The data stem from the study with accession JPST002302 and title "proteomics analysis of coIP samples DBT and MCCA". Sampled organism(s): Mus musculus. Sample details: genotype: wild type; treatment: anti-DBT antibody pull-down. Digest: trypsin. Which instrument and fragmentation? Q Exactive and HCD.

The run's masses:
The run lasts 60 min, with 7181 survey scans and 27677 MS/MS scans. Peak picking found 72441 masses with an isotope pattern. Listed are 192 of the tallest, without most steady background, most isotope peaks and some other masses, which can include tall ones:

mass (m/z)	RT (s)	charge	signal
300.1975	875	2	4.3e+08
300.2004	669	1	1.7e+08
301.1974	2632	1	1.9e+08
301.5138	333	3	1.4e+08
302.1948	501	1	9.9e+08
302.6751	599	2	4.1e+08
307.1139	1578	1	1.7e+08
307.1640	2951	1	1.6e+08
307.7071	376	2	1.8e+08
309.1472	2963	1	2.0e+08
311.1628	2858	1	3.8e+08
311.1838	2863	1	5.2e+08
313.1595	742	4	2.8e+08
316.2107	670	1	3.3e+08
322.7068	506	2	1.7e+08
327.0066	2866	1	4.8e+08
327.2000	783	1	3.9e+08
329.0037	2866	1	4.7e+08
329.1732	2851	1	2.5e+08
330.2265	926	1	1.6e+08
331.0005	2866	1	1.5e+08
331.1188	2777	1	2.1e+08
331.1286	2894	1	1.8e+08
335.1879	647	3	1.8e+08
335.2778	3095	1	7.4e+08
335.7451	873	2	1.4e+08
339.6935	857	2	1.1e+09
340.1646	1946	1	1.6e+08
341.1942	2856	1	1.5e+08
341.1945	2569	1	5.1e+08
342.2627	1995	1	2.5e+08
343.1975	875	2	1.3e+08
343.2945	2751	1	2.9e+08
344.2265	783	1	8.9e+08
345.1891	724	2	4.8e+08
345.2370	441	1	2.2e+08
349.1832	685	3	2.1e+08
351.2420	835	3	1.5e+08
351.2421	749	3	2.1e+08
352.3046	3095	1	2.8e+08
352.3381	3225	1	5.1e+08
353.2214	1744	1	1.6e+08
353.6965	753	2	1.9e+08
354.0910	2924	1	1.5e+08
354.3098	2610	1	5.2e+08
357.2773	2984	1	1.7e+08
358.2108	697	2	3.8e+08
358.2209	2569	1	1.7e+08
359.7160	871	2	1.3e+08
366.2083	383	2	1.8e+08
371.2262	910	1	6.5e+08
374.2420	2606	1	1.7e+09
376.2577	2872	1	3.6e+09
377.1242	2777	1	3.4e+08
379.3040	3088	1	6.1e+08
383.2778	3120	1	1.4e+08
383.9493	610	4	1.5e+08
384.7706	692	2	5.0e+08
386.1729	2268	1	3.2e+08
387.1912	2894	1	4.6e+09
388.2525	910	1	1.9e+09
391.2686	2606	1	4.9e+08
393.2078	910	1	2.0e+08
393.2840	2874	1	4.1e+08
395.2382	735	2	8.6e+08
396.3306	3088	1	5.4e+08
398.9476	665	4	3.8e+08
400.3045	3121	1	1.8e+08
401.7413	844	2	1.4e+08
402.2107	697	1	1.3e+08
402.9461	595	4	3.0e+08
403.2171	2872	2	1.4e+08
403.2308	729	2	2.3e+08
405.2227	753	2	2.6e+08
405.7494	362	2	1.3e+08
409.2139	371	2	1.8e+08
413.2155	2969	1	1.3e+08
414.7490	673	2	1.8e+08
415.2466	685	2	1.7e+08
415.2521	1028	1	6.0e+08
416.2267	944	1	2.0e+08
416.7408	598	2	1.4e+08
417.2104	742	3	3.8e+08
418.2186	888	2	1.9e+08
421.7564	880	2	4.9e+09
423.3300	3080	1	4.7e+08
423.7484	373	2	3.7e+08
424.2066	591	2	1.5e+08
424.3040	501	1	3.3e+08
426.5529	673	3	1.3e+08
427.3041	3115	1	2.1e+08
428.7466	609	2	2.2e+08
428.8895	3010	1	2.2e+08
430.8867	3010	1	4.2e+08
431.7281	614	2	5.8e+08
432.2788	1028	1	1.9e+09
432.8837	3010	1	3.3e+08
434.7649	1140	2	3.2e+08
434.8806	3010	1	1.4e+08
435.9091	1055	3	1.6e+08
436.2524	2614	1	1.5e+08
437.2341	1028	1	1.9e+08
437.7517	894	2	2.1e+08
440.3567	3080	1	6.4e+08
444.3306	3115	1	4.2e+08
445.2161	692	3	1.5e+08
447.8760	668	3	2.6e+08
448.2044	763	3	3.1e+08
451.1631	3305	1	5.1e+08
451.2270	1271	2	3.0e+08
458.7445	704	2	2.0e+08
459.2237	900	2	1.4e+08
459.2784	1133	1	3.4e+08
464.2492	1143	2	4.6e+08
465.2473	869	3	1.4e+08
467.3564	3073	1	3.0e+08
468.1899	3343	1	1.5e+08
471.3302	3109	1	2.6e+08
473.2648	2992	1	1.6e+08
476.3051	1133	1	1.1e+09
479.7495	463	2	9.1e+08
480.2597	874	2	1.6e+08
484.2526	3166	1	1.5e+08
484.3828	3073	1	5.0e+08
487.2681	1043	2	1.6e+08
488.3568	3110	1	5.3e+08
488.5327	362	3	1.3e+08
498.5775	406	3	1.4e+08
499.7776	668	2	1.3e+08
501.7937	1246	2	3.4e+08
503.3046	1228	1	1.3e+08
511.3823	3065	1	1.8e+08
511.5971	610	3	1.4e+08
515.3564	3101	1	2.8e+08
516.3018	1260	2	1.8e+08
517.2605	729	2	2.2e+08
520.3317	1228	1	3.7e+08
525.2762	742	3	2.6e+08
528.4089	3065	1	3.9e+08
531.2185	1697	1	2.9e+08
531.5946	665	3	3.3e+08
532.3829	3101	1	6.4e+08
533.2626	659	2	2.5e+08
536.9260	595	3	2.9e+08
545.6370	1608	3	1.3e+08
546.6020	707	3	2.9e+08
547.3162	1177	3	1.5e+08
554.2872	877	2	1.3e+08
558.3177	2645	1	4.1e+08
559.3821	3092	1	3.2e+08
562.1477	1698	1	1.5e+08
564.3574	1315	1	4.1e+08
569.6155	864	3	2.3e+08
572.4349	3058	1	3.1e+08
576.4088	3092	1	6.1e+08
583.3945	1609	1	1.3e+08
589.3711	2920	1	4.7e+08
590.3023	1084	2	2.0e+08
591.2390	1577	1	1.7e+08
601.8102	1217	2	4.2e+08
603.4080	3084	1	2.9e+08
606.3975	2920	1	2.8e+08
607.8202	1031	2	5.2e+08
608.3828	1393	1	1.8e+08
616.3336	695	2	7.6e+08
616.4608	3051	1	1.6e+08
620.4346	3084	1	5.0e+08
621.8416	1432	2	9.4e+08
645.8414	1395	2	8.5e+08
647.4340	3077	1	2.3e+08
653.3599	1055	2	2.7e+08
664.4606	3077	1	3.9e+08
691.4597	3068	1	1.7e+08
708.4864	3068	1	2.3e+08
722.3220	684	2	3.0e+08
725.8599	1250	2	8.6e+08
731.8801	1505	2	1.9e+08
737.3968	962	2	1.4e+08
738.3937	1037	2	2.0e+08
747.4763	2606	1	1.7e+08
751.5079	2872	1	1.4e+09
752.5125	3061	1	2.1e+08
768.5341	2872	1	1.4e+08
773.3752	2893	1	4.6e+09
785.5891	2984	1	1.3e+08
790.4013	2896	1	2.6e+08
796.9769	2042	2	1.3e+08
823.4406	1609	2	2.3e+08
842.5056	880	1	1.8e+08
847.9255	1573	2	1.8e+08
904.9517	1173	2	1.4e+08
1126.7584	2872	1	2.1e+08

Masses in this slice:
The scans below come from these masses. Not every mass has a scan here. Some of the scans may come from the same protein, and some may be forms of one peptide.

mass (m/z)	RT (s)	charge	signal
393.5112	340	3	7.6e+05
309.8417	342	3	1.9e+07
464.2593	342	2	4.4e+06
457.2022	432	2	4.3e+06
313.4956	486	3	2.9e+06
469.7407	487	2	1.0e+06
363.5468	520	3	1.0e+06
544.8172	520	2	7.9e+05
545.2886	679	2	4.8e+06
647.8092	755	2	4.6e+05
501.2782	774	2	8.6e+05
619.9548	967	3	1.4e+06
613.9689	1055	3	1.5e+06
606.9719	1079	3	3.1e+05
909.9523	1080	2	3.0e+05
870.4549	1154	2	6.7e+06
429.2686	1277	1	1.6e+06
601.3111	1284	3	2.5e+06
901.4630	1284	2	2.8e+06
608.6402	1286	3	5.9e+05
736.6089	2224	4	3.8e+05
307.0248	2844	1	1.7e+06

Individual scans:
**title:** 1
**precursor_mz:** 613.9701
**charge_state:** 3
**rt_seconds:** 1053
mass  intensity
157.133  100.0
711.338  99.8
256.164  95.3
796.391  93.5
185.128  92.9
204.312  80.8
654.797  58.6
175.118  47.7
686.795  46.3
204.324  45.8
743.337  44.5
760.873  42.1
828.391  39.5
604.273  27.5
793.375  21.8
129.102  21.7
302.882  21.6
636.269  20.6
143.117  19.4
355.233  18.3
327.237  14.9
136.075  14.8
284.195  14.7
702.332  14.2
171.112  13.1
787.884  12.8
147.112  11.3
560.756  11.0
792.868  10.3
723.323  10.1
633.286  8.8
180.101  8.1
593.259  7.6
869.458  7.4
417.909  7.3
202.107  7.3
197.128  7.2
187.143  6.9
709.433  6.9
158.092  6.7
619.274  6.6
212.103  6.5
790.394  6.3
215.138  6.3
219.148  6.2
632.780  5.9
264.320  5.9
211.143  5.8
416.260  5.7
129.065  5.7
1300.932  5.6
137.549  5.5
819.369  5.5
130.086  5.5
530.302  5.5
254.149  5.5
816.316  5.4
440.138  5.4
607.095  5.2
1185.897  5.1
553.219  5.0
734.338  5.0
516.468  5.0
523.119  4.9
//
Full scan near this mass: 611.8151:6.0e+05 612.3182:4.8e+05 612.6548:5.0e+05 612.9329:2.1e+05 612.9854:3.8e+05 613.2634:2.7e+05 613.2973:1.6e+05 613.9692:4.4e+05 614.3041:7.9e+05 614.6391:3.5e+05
Candidate: AIAVLTSGGDAQGM(+15.99)NAAVR with a sodium ion in place of a proton (+21.982 Da); the site is not settled
Conf.: 0.40
Alternatives: none of these, probability 0.60
From: ATP-dependent 6-phosphofructokinase, muscle type (Pfkm, P47857), if the peptide is right
Peaks accounted for: 157.133 (a(2)), 158.092 (y(1)-NH3), 175.118 (y(1)), 185.128 (b(2)), 256.164 (b(3)), 284.195 (internal IAV), 327.237 (a(4)), 355.233 (b(4)), 416.260 (y(4)), 530.302 (y(5)), 604.273 (y(13)-CH4SO^2), 636.269 (y(13)^2), 654.797 (y(14)-CH4SO^2), 686.795 (y(14)^2), 711.338 (y(15)-CH4SO^2), 734.338 (y(15)-H2O^2), 743.337 (y(15)^2), 760.873 (y(16)-CH4SO^2), 792.868 (y(16)^2), 796.391 (y(17)-CH4SO^2), 828.391 (y(17)^2), 869.458 (y(9)-CH4SO)

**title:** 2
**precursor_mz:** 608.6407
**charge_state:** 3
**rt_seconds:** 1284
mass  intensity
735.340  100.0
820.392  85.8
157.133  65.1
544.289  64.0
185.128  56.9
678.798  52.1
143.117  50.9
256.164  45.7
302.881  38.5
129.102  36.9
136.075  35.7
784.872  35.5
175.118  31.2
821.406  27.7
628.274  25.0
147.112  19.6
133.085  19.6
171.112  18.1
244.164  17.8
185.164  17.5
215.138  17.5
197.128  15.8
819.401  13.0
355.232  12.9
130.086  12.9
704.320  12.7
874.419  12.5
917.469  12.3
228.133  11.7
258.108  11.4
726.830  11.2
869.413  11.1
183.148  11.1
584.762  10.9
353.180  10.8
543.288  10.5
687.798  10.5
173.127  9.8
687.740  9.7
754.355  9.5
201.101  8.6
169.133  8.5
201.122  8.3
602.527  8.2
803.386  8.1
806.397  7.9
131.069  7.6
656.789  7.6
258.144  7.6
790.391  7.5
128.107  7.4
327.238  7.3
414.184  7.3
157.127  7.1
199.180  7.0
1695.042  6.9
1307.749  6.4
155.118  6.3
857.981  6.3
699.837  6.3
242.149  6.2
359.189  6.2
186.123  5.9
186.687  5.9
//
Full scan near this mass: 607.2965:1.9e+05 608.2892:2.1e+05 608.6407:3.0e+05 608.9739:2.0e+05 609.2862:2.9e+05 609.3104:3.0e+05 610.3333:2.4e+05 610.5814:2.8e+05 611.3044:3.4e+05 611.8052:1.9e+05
Candidate: AIAVLTSGGDAQGMNAAVR + a sodium ion in place of a proton (+21.982 Da) (site open)
Conf.: 0.40
Alternatives: none of these, probability 0.60
From: ATP-dependent 6-phosphofructokinase, muscle type (Pfkm, P47857), if the peptide is right
Peaks accounted for: 143.117 (internal AV-CO), 157.133 (a(2)), 171.112 (internal AV), 175.118 (y(1)), 185.128 (b(2)), 197.128 (internal LT-H2O), 215.138 (internal LT), 242.149 (internal AAV), 256.164 (b(3)), 327.238 (a(4)), 355.232 (b(4)), 359.189 (internal LTSG), 584.762 (y(12)^2), 628.274 (y(13)^2), 678.798 (y(14)^2), 726.830 (y(15)-NH3^2), 735.340 (y(15)^2), 784.872 (y(16)^2), 820.392 (y(17)^2)

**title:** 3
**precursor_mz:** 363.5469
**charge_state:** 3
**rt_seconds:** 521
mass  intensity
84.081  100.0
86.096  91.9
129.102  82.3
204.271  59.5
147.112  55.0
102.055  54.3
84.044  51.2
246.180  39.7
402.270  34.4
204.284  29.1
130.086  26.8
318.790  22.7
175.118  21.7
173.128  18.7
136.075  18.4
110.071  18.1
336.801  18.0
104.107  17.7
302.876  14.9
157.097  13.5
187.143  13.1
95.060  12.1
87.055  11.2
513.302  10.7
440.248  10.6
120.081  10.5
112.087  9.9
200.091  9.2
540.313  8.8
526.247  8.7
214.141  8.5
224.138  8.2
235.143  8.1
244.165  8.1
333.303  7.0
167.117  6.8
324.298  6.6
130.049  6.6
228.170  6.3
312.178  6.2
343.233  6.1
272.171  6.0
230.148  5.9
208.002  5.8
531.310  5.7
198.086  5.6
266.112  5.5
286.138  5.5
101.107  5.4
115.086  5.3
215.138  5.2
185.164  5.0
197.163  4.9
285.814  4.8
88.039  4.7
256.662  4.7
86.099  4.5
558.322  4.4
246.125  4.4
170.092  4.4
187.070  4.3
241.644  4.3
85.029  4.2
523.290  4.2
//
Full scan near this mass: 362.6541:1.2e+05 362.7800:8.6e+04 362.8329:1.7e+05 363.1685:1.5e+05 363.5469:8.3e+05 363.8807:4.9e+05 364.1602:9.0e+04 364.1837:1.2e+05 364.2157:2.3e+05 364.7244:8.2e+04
Candidate: KTLNTEGVVK
Conf.: 0.99
Alternatives: n/a
From: Coagulation factor XIII A chain (F13a1, Q8BH61)
Peaks accounted for: 84.044 (imm(E-H2O)), 84.081 (imm(K-NH3)), 86.096 (imm(L/I)), 87.055 (imm(N)), 101.107 (a(1)), 102.055 (imm(E)), 129.102 (y(1)-H2O), 130.086 (y(1)-NH3), 147.112 (y(1)), 173.128 (y(3)^2), 228.170 (y(2)-H2O), 230.148 (b(2)), 246.180 (y(2)), 286.138 (internal EGV), 343.233 (b(3)), 402.270 (y(4)), 440.248 (b(4)-NH3), 513.302 (y(5)-H2O), 531.310 (y(5)), 540.313 (b(5)-H2O), 558.322 (b(5))

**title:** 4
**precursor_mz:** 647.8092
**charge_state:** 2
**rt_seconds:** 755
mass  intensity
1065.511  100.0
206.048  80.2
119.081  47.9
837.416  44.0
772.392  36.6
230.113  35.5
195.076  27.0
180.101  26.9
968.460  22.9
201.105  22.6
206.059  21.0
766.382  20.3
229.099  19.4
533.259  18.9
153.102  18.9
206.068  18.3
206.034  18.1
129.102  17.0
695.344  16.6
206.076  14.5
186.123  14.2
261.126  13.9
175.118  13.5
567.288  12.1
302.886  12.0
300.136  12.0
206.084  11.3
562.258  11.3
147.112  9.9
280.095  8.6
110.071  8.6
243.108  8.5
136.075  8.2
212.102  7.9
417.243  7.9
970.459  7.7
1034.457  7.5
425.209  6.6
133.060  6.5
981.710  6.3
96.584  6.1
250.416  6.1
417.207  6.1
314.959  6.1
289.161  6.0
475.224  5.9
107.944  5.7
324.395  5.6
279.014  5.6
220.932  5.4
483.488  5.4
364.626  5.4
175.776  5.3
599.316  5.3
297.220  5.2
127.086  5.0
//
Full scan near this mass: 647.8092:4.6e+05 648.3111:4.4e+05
Candidate: TQPMAAQAASYR
Conf.: 0.99
Alternatives: n/a
From: RNA-binding protein 14 (Rbm14, Q8C2Q3)
Peaks accounted for: 136.075 (imm(Y)), 175.118 (y(1)), 212.102 (b(2)-H2O), 230.113 (b(2)), 300.136 (internal PMA), 425.209 (y(3)), 533.259 (y(10)^2), 567.288 (y(5)), 695.344 (y(6)), 766.382 (y(7)), 837.416 (y(8)), 968.460 (y(9)), 1065.511 (y(10))

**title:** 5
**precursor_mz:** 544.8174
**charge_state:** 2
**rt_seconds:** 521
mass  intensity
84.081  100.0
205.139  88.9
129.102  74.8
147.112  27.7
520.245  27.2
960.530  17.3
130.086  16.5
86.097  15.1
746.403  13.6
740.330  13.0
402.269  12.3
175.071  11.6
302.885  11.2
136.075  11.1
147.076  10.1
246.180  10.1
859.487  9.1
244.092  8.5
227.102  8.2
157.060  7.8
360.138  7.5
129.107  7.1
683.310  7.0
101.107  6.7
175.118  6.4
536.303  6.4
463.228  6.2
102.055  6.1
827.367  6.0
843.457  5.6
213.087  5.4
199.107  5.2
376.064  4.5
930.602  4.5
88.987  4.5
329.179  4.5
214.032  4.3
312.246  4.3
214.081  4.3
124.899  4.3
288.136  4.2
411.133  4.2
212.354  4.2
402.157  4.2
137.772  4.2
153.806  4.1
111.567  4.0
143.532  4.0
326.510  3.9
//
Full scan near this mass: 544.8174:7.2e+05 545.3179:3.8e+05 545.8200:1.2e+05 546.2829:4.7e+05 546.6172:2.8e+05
The same neutral mass as scan 3, at another charge and at about the same time. Recurring here: that scan's y(1), y(2) and y(4).
Candidate: KTLNTEGVVK
Conf.: 0.99
Alternatives: n/a
From: Coagulation factor XIII A chain (F13a1, Q8BH61)
Peaks accounted for: 84.081 (imm(K-NH3)), 86.097 (imm(L/I)), 101.107 (a(1)), 102.055 (imm(E)), 129.102 (y(1)-H2O), 130.086 (y(1)-NH3), 147.112 (y(1)), 246.180 (y(2)), 329.179 (internal TLN), 402.157 (internal NTEG), 402.269 (y(4)), 536.303 (prec-NH3^2), 746.403 (y(7)), 843.457 (b(8)), 859.487 (y(8)), 960.530 (y(9))

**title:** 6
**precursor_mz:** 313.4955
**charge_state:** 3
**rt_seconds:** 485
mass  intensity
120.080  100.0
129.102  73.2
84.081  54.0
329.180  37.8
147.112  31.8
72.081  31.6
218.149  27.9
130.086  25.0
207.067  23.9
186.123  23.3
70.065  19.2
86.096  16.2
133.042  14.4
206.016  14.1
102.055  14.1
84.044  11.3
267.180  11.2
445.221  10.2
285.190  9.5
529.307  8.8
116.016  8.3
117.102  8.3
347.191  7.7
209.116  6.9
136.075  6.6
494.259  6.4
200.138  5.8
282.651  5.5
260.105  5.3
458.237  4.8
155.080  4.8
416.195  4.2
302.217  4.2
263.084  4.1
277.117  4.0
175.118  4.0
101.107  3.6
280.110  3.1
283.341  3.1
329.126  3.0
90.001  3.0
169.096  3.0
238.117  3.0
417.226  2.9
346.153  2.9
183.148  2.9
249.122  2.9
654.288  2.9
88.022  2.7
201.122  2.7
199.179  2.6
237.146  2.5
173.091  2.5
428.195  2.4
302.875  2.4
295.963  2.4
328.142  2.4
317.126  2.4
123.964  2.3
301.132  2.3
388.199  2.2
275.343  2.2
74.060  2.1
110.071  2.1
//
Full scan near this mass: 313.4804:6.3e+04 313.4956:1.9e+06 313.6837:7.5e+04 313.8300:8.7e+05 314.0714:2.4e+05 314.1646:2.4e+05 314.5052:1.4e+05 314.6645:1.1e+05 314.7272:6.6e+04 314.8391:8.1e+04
Candidate: GKVC(+57.02)FEAK
Conf.: 0.99
Alternatives: n/a
From: Heterogeneous nuclear ribonucleoprotein U-like protein 2 (Hnrnpul2, Q00PI9)
Peaks accounted for: 72.081 (imm(V)), 74.060 (y(1)^2), 84.044 (imm(E-H2O)), 84.081 (imm(K-NH3)), 101.107 (imm(K)), 102.055 (imm(E)), 120.080 (imm(F)), 129.102 (y(1)-H2O), 130.086 (y(1)-NH3), 133.042 (imm(C(cam))), 147.112 (y(1)), 169.096 (b(2)-NH3), 186.123 (b(2)), 200.138 (y(2)-H2O), 201.122 (y(2)-NH3), 218.149 (y(2)), 249.122 (internal FE-CO), 260.105 (internal VC(+57.02)), 267.180 (b(3)-H2O), 277.117 (internal FE), 285.190 (b(3)), 329.180 (y(3)-H2O), 347.191 (y(3)), 388.199 (internal KVC(+57.02)), 417.226 (a(4)), 428.195 (b(4)-NH3), 445.221 (b(4)), 494.259 (y(4)), 654.288 (y(5))

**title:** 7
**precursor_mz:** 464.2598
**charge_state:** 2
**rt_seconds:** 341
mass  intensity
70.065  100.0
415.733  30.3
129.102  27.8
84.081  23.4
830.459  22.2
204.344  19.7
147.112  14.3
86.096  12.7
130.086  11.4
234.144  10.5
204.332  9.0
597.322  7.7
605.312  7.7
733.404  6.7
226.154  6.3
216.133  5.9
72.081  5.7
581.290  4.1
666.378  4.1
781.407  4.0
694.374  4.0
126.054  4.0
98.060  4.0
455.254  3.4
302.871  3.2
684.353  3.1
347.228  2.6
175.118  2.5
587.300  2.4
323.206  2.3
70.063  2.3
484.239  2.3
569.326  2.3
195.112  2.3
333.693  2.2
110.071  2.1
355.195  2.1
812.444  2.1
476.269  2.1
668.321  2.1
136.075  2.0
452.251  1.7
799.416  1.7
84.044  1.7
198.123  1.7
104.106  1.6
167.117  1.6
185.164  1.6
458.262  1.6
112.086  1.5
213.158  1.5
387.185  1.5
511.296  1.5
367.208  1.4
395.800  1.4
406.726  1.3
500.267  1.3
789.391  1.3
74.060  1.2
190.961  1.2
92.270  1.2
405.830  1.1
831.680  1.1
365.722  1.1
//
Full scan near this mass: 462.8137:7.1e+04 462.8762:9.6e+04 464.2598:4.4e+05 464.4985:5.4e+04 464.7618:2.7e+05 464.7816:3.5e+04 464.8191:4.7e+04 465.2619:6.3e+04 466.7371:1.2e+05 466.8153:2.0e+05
Candidate: KSLEEPPK
Conf.: 0.99
Alternatives: n/a
From: Titin (Ttn, A2ASS6)
Peaks accounted for: 70.065 (imm(P)), 84.044 (imm(E-H2O)), 84.081 (imm(K-NH3)), 86.096 (imm(L/I)), 129.102 (y(1)-H2O), 130.086 (y(1)-NH3), 147.112 (y(1)), 167.117 (internal PP-CO), 195.112 (internal PP), 198.123 (b(2)-H2O), 216.133 (b(2)), 226.154 (y(2)-H2O), 323.206 (y(3)-H2O), 452.251 (y(4)-H2O), 455.254 (prec-H2O^2), 458.262 (b(4)), 581.290 (y(5)-H2O), 587.300 (b(5)), 684.353 (b(6)), 694.374 (y(6)-H2O), 781.407 (b(7)), 799.416 (y(7))

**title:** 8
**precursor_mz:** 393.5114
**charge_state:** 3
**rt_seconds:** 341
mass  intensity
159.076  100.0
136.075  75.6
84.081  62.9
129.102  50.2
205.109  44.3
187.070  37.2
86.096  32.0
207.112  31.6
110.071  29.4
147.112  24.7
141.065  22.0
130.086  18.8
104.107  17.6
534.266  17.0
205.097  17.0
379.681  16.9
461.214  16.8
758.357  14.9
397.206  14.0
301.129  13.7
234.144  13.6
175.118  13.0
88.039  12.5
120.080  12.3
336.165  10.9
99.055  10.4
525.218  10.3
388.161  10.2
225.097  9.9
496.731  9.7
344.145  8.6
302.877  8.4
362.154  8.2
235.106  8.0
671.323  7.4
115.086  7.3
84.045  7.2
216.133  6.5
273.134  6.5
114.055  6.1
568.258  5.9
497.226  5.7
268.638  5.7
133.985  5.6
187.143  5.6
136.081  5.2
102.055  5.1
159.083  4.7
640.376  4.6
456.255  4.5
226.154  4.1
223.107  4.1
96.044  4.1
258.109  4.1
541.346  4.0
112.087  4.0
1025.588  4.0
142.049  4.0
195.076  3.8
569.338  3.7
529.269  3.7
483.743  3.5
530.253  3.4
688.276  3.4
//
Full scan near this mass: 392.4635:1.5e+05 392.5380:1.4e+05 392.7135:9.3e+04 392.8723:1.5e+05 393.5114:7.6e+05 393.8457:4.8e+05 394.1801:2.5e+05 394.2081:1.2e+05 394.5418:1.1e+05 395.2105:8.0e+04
Candidate: DAAYSHHYSK
Conf.: 0.99
Alternatives: n/a
From: Protein mono-ADP-ribosyltransferase PARP12 (Parp12, Q8BZ20)
Peaks accounted for: 84.081 (imm(K-NH3)), 88.039 (a(1)), 110.071 (imm(H)), 129.102 (y(1)-H2O), 130.086 (y(1)-NH3), 136.075 (imm(Y)), 147.112 (y(1)), 159.076 (a(2)), 187.070 (b(2)), 207.112 (internal AY-CO), 216.133 (y(2)-H2O), 225.097 (internal SH), 234.144 (y(2)), 235.106 (internal AY), 258.109 (b(3)), 273.134 (internal HY-CO), 301.129 (internal HY), 336.165 (y(5)^2), 344.145 (internal SHH-H2O), 362.154 (internal SHH), 379.681 (y(6)^2), 388.161 (internal YSH), 397.206 (y(3)), 461.214 (y(7)^2), 496.731 (y(8)^2), 525.218 (internal YSHH), 534.266 (y(4)), 671.323 (y(5)), 758.357 (y(6))

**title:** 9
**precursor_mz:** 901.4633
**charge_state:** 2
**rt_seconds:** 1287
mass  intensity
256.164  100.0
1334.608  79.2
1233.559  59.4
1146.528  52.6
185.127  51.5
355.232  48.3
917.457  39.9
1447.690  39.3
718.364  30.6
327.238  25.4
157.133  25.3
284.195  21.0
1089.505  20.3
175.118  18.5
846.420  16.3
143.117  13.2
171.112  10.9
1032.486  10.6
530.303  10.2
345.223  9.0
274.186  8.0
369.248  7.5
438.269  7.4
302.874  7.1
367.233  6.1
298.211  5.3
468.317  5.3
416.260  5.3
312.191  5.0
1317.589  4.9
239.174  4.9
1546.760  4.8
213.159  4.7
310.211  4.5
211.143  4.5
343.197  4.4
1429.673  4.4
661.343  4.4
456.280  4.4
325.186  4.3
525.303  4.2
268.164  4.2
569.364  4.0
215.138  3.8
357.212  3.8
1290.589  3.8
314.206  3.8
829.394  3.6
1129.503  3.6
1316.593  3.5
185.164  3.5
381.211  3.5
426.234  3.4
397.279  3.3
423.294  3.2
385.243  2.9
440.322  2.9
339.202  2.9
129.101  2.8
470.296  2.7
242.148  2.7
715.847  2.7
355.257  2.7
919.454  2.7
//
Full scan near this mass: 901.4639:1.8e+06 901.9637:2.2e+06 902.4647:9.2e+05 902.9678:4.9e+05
Candidate: AIAVLTSGGDAQGMNAAVR
Conf.: 0.99
Alternatives: n/a
From: ATP-dependent 6-phosphofructokinase, muscle type (Pfkm, P47857)
Peaks accounted for: 143.117 (internal AV-CO), 157.133 (a(2)), 171.112 (internal AV), 175.118 (y(1)), 185.127 (b(2)), 185.164 (internal VL-CO), 213.159 (internal VL), 215.138 (internal LT), 242.148 (internal AAV), 256.164 (b(3)), 274.186 (y(2)), 284.195 (internal IAV), 314.206 (internal VLT), 327.238 (a(4)), 345.223 (y(3)), 355.232 (b(4)), 385.243 (internal AVLT), 397.279 (internal IAVL), 416.260 (y(4)), 440.322 (a(5)), 468.317 (b(5)), 530.303 (y(5)), 569.364 (b(6)), 661.343 (y(6)), 718.364 (y(7)), 829.394 (y(8)-NH3), 846.420 (y(8)), 917.457 (y(9)), 1032.486 (y(10)), 1089.505 (y(11)), 1129.503 (y(12)-NH3), 1146.528 (y(12)), 1233.559 (y(13)), 1316.593 (y(14)-H2O), 1317.589 (y(14)-NH3), 1334.608 (y(14)), 1429.673 (y(15)-H2O), 1447.690 (y(15)), 1546.760 (y(16))

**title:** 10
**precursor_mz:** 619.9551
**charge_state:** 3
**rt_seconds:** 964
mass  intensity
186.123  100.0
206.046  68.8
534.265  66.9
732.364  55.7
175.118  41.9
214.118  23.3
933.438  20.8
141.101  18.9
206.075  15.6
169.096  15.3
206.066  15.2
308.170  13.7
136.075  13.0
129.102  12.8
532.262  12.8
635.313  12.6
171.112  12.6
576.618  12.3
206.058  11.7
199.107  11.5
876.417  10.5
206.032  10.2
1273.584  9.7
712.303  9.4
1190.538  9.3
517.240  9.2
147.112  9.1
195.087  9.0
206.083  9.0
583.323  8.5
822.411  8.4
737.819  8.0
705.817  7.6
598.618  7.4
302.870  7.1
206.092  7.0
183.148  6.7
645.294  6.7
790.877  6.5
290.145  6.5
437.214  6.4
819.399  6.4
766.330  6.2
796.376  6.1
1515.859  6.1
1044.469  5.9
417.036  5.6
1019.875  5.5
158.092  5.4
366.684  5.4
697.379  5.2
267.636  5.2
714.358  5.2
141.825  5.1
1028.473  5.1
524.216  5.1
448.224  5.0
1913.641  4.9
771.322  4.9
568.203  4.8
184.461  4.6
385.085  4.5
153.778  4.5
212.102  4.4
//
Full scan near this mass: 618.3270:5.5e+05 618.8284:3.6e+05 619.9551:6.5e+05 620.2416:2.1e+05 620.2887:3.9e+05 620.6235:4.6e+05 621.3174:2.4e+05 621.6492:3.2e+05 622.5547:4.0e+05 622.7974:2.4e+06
Candidate: NVLGHM(+15.99)QQ(+0.98)GGSPTPFDR
Conf.: 0.90
Alternatives: NVLGHM(+15.99)Q(+0.98)QGGSPTPFDR, probability 0.10
From: ATP-dependent 6-phosphofructokinase, muscle type (Pfkm, P47857)
Peaks accounted for (best match): 158.092 (y(1)-NH3), 171.112 (internal LG), 175.118 (y(1)), 186.123 (a(2)), 195.087 (internal GH), 199.107 (internal PT), 214.118 (b(2)), 267.636 (y(4)^2), 290.145 (y(2)), 308.170 (internal LGH), 366.684 (y(6)^2), 437.214 (y(3)), 517.240 (y(4)-NH3), 534.265 (y(4)), 598.618 (prec-CH4SO^3), 635.313 (y(5)), 705.817 (y(13)-CH4SO^2), 714.358 (y(6)-H2O), 732.364 (y(6)), 737.819 (y(13)^2), 766.330 (y(14)^2), 796.376 (b(7)), 819.399 (y(7)), 876.417 (y(8)), 933.438 (y(9)), 1044.469 (y(10)-H2O), 1190.538 (y(11)), 1273.584 (y(12)-CH4SO)

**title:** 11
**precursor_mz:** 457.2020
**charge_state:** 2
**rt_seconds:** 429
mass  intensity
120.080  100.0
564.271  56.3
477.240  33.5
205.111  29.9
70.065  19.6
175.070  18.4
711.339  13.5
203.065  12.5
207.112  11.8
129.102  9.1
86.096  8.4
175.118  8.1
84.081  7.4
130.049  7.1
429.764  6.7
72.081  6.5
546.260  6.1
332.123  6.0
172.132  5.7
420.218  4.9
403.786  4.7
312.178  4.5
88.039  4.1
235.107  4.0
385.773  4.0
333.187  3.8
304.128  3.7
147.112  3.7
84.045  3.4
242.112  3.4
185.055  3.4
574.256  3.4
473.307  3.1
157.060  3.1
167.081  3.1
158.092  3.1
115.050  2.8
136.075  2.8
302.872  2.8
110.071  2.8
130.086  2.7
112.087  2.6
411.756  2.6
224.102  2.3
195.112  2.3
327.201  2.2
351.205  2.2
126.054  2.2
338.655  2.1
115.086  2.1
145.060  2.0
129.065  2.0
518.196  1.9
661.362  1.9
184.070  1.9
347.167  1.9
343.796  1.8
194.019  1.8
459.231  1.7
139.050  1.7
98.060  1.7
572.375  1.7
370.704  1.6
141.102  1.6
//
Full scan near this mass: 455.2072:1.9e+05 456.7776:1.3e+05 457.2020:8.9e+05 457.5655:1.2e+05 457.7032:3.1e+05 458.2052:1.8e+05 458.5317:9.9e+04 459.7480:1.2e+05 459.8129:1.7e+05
Candidate: DSFSGSGTR
Conf.: 0.99
Alternatives: n/a
Peaks accounted for: 88.039 (a(1)), 112.087 (imm(R-NH3)), 120.080 (imm(F)), 145.060 (internal SG), 158.092 (y(1)-NH3), 175.070 (a(2)), 175.118 (y(1)), 185.055 (b(2)-H2O), 203.065 (b(2)), 207.112 (internal SF-CO), 235.107 (internal SF), 332.123 (b(3)-H2O), 333.187 (y(3)), 347.167 (y(7)-H2O^2), 420.218 (y(4)), 459.231 (y(5)-H2O), 477.240 (y(5)), 546.260 (y(6)-H2O), 564.271 (y(6)), 711.339 (y(7))

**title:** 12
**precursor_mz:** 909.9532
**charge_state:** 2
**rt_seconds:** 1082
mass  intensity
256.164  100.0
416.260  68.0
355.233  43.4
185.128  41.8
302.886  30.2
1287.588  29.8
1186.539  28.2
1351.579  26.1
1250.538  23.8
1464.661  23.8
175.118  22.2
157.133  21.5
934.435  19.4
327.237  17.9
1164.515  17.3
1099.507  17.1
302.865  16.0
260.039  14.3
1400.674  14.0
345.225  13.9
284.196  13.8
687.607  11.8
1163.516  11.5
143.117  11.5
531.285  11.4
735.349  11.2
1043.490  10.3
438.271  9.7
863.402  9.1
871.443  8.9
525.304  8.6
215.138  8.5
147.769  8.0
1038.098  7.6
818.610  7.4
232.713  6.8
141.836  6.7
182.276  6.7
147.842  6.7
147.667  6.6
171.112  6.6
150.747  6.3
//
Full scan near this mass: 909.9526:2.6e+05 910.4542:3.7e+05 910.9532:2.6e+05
Against scan 9, this peptide measures about 16.98 Da heavier. Shared peaks include that scan's b(2), b(3), b(4), y(1), y(3) and y(4). Shifted by that mass: that scan's y(7) to 735.349, y(8) to 863.402, y(9) to 934.435, y(12) to 1163.516, y(13) to 1250.538.
Candidate: AIAVLTSGGDAQGM(+15.99)N(+0.98)AAVR
Conf.: 0.99
Alternatives: n/a
From: ATP-dependent 6-phosphofructokinase, muscle type (Pfkm, P47857)
Peaks accounted for: 143.117 (internal AV-CO), 157.133 (a(2)), 171.112 (internal AV), 175.118 (y(1)), 185.128 (b(2)), 215.138 (internal LT), 256.164 (b(3)), 284.196 (internal IAV), 327.237 (a(4)), 345.225 (y(3)), 355.233 (b(4)), 416.260 (y(4)), 531.285 (y(5)), 735.349 (y(7)), 863.402 (y(8)), 934.435 (y(9)), 1099.507 (y(12)-CH4SO), 1163.516 (y(12)), 1186.539 (y(13)-CH4SO), 1250.538 (y(13)), 1287.588 (y(14)-CH4SO), 1351.579 (y(14)), 1400.674 (y(15)-CH4SO), 1464.661 (y(15))

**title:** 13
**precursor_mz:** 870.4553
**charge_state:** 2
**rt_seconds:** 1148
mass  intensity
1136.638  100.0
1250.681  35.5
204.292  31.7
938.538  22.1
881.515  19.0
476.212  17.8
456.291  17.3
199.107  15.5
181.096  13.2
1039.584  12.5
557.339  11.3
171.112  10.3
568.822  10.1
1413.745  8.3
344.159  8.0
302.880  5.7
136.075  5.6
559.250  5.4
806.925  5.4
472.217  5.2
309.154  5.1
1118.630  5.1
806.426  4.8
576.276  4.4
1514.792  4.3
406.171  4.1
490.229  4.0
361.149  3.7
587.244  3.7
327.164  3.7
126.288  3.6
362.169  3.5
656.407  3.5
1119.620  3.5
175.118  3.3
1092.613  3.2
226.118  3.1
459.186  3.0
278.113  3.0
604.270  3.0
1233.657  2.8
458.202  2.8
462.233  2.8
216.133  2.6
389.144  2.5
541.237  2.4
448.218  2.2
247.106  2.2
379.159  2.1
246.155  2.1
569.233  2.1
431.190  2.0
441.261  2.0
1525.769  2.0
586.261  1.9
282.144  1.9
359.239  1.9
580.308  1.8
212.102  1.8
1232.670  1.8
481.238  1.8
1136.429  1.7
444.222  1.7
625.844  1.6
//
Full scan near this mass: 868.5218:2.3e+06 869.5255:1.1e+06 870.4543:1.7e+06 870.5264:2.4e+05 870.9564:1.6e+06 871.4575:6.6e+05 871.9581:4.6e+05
Candidate: GAPTYNPTGPQVTPLAR
Conf.: 0.75
Alternatives: none of these, probability 0.25
Peaks accounted for: 136.075 (imm(Y)), 171.112 (internal PT-CO), 175.118 (y(1)), 181.096 (internal PT-H2O), 199.107 (internal PT), 212.102 (internal NP), 226.118 (b(3)), 246.155 (y(2)), 278.113 (internal YN), 309.154 (b(4)-H2O), 327.164 (b(4)), 344.159 (internal PTY-H2O), 359.239 (y(3)), 361.149 (internal TYN-H2O), 362.169 (internal PTY), 379.159 (internal TYN), 441.261 (y(8)^2), 456.291 (y(4)), 462.233 (a(5)), 472.217 (b(5)-H2O), 476.212 (internal PTYN), 481.238 (internal PTGPQ), 490.229 (b(5)), 557.339 (y(5)), 568.822 (y(11)^2), 576.276 (a(6)), 580.308 (internal PTGPQV), 586.261 (b(6)-H2O), 587.244 (b(6)-NH3), 604.270 (b(6)), 625.844 (y(12)^2), 656.407 (y(6)), 806.426 (y(15)^2), 806.925 (y(15)^2 isotope), 881.515 (y(8)), 938.538 (y(9)), 1039.584 (y(10)), 1118.630 (y(11)-H2O), 1119.620 (y(11)-NH3), 1136.638 (y(11)), 1232.670 (y(12)-H2O), 1233.657 (y(12)-NH3), 1250.681 (y(12)), 1413.745 (y(13)), 1514.792 (y(14))

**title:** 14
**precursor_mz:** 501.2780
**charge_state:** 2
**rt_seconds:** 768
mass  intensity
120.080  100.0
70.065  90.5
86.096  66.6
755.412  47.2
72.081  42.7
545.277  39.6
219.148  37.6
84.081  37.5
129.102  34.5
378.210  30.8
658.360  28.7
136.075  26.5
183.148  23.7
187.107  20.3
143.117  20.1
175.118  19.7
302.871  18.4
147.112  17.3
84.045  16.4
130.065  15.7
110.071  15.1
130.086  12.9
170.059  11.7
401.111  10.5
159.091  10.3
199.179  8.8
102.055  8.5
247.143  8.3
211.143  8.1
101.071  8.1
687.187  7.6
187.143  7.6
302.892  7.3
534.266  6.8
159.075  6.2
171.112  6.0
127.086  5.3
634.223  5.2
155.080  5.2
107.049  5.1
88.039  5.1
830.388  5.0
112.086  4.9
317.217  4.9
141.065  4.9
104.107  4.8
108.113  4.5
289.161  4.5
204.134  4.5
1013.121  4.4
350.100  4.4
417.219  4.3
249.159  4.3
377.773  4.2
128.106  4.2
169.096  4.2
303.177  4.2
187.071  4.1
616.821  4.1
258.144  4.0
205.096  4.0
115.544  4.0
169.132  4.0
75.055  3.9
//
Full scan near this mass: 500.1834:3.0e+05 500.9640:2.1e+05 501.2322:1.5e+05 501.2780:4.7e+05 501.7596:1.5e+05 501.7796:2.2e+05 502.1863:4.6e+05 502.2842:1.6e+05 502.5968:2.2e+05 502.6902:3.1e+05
Candidate: FVPLQNQR
Conf.: 0.99
Alternatives: n/a
From: Phosphorylase b kinase regulatory subunit beta (Phkb, Q7TSH2)
Peaks accounted for: 70.065 (imm(P)), 72.081 (imm(V)), 84.045 (imm(Q-NH3)), 86.096 (imm(L/I)), 101.071 (imm(Q)), 112.086 (imm(R-NH3)), 120.080 (imm(F)), 175.118 (y(1)), 183.148 (internal PL-CO), 211.143 (internal PL), 219.148 (a(2)), 247.143 (b(2)), 303.177 (y(2)), 378.210 (y(6)^2), 417.219 (y(3)), 545.277 (y(4)), 658.360 (y(5)), 755.412 (y(6))

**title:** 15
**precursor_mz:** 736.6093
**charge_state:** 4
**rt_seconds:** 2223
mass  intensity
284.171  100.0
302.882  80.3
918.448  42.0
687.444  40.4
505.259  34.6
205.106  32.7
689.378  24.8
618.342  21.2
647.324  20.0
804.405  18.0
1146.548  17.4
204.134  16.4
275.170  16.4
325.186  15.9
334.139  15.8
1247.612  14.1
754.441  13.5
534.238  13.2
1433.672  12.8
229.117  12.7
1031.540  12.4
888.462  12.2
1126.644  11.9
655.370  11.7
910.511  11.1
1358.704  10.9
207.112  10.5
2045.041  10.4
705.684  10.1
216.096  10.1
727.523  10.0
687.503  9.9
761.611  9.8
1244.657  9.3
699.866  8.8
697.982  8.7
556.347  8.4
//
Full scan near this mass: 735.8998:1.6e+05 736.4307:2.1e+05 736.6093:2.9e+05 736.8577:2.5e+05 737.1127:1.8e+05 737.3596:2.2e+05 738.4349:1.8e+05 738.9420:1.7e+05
Candidate: ALQSLAAVFSSSGYQGETDLNDAITEAGK
Conf.: 0.90
Alternatives: n/a
From: Sorting nexin-9 (Snx9, Q91VH2)
Peaks accounted for: 204.134 (y(2)), 275.170 (y(3)), 505.259 (y(5)), 618.342 (y(6)), 655.370 (b(7)), 689.378 (y(7)), 754.441 (b(8)), 804.405 (y(8)), 918.448 (y(9)), 1031.540 (y(10)), 1146.548 (y(11)), 1247.612 (y(12)), 1433.672 (y(14))

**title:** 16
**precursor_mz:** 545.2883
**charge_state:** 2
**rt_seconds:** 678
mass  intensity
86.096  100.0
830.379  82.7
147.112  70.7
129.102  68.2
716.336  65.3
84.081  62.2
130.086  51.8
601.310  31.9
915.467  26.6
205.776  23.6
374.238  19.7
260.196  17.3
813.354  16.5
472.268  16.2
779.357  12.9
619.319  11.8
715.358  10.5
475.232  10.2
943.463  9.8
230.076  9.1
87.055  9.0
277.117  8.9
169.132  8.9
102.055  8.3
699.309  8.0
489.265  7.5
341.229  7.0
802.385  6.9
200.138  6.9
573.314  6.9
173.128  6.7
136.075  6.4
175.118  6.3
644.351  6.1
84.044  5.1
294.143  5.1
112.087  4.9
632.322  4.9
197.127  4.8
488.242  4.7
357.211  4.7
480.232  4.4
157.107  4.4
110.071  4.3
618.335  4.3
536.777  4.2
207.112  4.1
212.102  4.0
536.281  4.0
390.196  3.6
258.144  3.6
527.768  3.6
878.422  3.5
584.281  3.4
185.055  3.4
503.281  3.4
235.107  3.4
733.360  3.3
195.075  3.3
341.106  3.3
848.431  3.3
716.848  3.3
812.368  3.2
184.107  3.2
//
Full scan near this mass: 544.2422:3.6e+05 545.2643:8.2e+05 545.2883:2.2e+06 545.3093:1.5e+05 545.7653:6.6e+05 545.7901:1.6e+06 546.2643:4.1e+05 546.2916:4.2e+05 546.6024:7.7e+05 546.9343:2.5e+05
Candidate: RIEAMDNLK
Conf.: 0.75
Alternatives: none of these, probability 0.25
Peaks accounted for: 84.044 (imm(E-H2O)), 84.081 (imm(K-NH3)), 86.096 (imm(L/I)), 87.055 (imm(N)), 102.055 (imm(E)), 112.087 (imm(R-NH3)), 129.102 (y(1)-H2O), 130.086 (y(1)-NH3), 147.112 (y(1)), 230.076 (internal DN), 260.196 (y(2)), 357.211 (y(3)-NH3), 374.238 (y(3)), 489.265 (y(4)), 536.281 (prec-H2O^2), 536.777 (prec-NH3^2), 573.314 (a(5)), 584.281 (b(5)-NH3), 601.310 (b(5)), 699.309 (b(6)-NH3), 716.336 (b(6)), 802.385 (a(7)), 812.368 (b(7)-H2O), 813.354 (b(7)-NH3), 830.379 (b(7)), 915.467 (a(8)), 943.463 (b(8))
Probable co-eluting peptide: NPVM(+15.99)ELNEK (2+), giving 212.102 (b(2)), 390.196 (y(3)), 503.281 (y(4)), 632.322 (y(5)), 779.357 (y(6)), 878.422 (y(7))

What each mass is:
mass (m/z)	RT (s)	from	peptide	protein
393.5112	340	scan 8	DAAYSHHYSK	Parp12
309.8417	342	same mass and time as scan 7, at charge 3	KSLEEPPK	Ttn
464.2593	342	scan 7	KSLEEPPK	Ttn
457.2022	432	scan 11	DSFSGSGTR	-
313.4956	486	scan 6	GKVC(+57.02)FEAK	Hnrnpul2
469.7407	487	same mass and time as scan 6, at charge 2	GKVC(+57.02)FEAK	Hnrnpul2
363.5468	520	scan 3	KTLNTEGVVK	F13a1
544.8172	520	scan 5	KTLNTEGVVK	F13a1
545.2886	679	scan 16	RIEAMDNLK (uncertain)	-
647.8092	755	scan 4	TQPMAAQAASYR	Rbm14
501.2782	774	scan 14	FVPLQNQR	Phkb
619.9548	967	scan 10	NVLGHM(+15.99)QQ(+0.98)GGSPTPFDR (site uncertain)	Pfkm
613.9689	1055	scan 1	AIAVLTSGGDAQGM(+15.99)NAAVR with a sodium ion in place of a proton (+21.982 Da); the site is not settled (only a guess)	Pfkm, if the peptide is right
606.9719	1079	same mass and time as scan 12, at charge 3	AIAVLTSGGDAQGM(+15.99)N(+0.98)AAVR	Pfkm
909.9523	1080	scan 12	AIAVLTSGGDAQGM(+15.99)N(+0.98)AAVR	Pfkm
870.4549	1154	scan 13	GAPTYNPTGPQVTPLAR (uncertain)	-
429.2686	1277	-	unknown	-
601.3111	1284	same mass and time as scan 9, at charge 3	AIAVLTSGGDAQGMNAAVR	Pfkm
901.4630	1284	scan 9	AIAVLTSGGDAQGMNAAVR	Pfkm
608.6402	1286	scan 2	AIAVLTSGGDAQGMNAAVR with a sodium ion in place of a proton (+21.982 Da); the site is not settled (only a guess)	Pfkm, if the peptide is right
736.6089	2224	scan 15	ALQSLAAVFSSSGYQGETDLNDAITEAGK	Snx9
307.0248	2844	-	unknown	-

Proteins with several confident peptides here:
- Scans 9, 10 and 12: 2 peptides of ATP-dependent 6-phosphofructokinase, muscle type (Pfkm, P47857). These scans cover residues 17-35 and 657-673 of its 780 residues. Scans 1 and 2 may belong here too.